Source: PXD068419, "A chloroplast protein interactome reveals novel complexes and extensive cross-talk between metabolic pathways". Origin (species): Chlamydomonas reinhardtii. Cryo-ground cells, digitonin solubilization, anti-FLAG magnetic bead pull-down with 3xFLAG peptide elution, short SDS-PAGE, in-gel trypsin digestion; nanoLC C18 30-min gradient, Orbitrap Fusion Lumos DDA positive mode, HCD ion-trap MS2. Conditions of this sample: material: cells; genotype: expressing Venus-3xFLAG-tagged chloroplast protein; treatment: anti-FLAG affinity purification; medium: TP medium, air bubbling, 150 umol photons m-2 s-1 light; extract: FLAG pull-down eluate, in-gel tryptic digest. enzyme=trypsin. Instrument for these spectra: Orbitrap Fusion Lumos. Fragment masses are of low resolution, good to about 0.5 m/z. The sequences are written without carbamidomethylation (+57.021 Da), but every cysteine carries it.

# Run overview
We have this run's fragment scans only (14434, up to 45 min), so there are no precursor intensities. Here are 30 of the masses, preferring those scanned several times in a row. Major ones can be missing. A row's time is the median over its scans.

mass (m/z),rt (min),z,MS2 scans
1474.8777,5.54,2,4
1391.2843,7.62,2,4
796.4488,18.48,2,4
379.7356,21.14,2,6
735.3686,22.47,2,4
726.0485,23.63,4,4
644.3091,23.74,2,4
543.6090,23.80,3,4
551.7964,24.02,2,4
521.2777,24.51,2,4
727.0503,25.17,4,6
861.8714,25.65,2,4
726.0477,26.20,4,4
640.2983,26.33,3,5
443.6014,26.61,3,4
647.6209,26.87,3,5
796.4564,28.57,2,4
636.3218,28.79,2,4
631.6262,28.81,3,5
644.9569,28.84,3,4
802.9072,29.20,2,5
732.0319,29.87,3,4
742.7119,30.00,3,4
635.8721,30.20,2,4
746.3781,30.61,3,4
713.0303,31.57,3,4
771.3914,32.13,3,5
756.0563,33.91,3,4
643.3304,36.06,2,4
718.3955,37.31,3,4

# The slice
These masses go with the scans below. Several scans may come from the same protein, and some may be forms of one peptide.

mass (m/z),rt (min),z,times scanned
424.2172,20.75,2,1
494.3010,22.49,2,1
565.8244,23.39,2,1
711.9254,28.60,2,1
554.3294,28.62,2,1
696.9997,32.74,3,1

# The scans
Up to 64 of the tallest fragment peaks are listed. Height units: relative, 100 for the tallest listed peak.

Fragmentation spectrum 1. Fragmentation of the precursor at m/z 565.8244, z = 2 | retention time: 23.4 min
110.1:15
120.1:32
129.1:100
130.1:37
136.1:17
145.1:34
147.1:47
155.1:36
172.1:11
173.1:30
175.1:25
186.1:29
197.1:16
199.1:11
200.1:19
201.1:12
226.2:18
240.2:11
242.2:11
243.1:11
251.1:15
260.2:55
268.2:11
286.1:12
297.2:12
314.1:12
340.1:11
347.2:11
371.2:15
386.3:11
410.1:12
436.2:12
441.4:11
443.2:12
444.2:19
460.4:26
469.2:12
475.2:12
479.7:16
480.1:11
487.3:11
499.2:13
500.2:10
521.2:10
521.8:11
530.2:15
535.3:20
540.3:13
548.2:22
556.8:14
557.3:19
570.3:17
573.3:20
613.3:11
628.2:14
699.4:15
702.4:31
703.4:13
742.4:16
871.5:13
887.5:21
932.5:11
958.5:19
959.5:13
Peak identities: 147.1: y1; 260.2: y2; 460.4: y4; 573.3: y5; 702.4: y6; 887.5: y8; 958.5: y9; 173.1: b2; 742.4: b8; 871.5: b9; 129.1: y1-H2O; 242.2: y2-H2O; 371.2: y3-H2O; 155.1: b2-H2O; 226.2: b3-H2O; 540.3: b6-H2O; 145.1: a2; 556.8: parent-H2O++; 703.4: y6 M+1; 959.5: y9 M+1
Candidate: ATAGKELAEIK - 99%
Protein: 60S ribosomal protein L13 (CHLRE_14g630100v5, A8IUV7)

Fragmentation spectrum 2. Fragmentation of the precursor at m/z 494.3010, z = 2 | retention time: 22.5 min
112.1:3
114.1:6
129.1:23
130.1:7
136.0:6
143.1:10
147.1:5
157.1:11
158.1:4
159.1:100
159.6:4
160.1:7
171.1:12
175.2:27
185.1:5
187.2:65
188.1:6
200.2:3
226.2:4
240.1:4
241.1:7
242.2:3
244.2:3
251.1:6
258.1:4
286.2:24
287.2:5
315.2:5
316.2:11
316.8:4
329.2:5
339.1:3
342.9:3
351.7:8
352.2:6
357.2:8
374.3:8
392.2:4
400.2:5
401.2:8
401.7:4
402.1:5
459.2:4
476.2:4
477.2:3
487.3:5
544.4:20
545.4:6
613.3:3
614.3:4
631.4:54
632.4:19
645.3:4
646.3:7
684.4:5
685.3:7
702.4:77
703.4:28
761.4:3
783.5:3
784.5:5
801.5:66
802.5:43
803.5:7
Peak identities: 175.2: y1; 374.3: y3; 487.3: y4; 544.4: y5; 631.4: y6; 316.2: y6++; 702.4: y7; 801.5: y8; 401.2: y8++; 187.2: b2; 286.2: b3; 157.1: y1-H2O; 613.3: y6-H2O; 684.4: y7-H2O; 783.5: y8-H2O; 784.5: y8-NH3; 339.1: b4-H2O; 159.1: a2; 258.1: a3; 329.2: a4; 545.4: y5 M+1; 632.4: y6 M+1; 703.4: y7 M+1; 802.5: y8 M+1
Candidate: SVVASGLAKR - 99%
Protein: S-adenosylmethionine synthase (METM, A8HYU5)

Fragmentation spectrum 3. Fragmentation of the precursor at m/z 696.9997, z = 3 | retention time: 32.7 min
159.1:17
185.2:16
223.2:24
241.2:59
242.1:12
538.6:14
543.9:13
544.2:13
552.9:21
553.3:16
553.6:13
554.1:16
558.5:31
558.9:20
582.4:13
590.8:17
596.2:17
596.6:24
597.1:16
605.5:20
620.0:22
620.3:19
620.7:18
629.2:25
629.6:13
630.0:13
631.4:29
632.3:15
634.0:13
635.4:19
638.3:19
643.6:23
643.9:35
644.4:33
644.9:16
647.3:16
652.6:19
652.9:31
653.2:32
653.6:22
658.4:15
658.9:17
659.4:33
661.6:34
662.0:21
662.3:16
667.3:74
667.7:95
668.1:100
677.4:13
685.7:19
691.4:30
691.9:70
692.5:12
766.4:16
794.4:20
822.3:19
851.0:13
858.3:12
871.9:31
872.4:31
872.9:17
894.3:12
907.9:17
Peak identities: -
Candidate: not identified

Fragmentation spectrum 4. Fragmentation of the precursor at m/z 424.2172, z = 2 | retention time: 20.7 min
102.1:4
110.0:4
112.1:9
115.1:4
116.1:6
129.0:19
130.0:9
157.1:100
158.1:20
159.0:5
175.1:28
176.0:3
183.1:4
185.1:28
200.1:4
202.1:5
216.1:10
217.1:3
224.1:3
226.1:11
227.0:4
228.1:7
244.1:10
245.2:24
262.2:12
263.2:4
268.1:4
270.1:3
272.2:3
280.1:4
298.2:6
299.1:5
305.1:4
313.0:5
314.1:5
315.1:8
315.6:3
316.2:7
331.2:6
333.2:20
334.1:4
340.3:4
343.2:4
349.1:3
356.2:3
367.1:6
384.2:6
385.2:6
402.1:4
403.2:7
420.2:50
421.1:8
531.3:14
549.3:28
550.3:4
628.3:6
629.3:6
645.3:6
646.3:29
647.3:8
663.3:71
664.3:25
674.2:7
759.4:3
Peak identities: 175.1: y1; 262.2: y2; 333.2: y3; 420.2: y4; 549.3: y5; 663.3: y6; 185.1: b2; 244.1: y2-H2O; 245.2: y2-NH3; 315.1: y3-H2O; 403.2: y4-NH3; 531.3: y5-H2O; 646.3: y6-NH3; 759.4: y7-NH3; 157.1: a2; 421.1: y4 M+1; 550.3: y5 M+1; 647.3: y6-NH3 M+1; 664.3: y6 M+1
Candidate: ALNESASR - 99%
Protein: malate dehydrogenase (NADP(+)) (NADP-mdh, Q9FNS5)

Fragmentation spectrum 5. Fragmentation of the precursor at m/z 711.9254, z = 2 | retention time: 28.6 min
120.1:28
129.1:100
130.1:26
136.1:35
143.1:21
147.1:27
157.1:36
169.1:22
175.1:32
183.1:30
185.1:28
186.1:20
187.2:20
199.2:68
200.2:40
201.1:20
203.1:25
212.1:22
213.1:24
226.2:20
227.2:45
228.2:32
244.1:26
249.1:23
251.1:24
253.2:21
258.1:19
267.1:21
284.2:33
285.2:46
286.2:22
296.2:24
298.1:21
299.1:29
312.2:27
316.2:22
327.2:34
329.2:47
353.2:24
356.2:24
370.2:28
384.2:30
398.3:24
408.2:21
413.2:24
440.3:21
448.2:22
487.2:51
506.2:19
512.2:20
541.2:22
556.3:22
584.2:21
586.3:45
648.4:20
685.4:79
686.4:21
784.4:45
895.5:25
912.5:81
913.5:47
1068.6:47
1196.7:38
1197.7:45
Peak identities: 175.1: y1; 329.2: y3; 487.2: y5; 586.3: y6; 685.4: y7; 784.4: y8; 912.5: y9; 1068.6: y11; 1196.7: y13; 227.2: b2; 284.2: b3; 157.1: y1-H2O; 312.2: y3-NH3; 413.2: y4-NH3; 895.5: y9-NH3; 199.2: a2; 686.4: y7 M+1; 913.5: y9 M+1
Candidate: ILGAGVQVVVGTPGR - 99%
Protein: RNA helicase (CHLRE_06g298650v5, A0A2K3DQS2)

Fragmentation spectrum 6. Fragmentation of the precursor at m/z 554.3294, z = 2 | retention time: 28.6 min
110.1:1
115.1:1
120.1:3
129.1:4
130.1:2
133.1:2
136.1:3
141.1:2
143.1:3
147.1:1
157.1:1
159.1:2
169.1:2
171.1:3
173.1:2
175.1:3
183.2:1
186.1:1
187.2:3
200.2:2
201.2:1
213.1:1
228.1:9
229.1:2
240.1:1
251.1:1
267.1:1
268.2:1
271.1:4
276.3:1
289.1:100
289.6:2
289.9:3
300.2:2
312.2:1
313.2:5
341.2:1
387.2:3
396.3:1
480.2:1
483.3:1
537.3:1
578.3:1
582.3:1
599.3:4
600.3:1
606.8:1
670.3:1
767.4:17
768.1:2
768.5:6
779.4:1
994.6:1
Peak identities: 175.1: y1; 387.2: y3; 599.3: y5; 767.4: y7; 171.1: b2; 228.1: b3; 271.1: y2-NH3; 143.1: a2; 313.2: a4; 600.3: y5 M+1
Candidate: IGGLPAPDVIR - 99%
Protein: malate dehydrogenase (NADP(+)) (NADP-mdh, Q9FNS5)

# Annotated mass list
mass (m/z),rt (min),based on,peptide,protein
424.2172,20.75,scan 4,ALNESASR,NADP-mdh
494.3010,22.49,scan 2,SVVASGLAKR,METM
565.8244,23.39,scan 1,ATAGKELAEIK,60S ribosomal protein L13 (A8IUV7)
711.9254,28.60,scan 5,ILGAGVQVVVGTPGR,RNA helicase (A0A2K3DQS2)
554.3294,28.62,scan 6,IGGLPAPDVIR,NADP-mdh
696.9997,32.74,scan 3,unassigned,-

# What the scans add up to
- Scans 4 and 6: 2 peptides of malate dehydrogenase (NADP(+)) (NADP-mdh, Q9FNS5). These scans cover residues 181-188 and 266-276 of its 415 residues.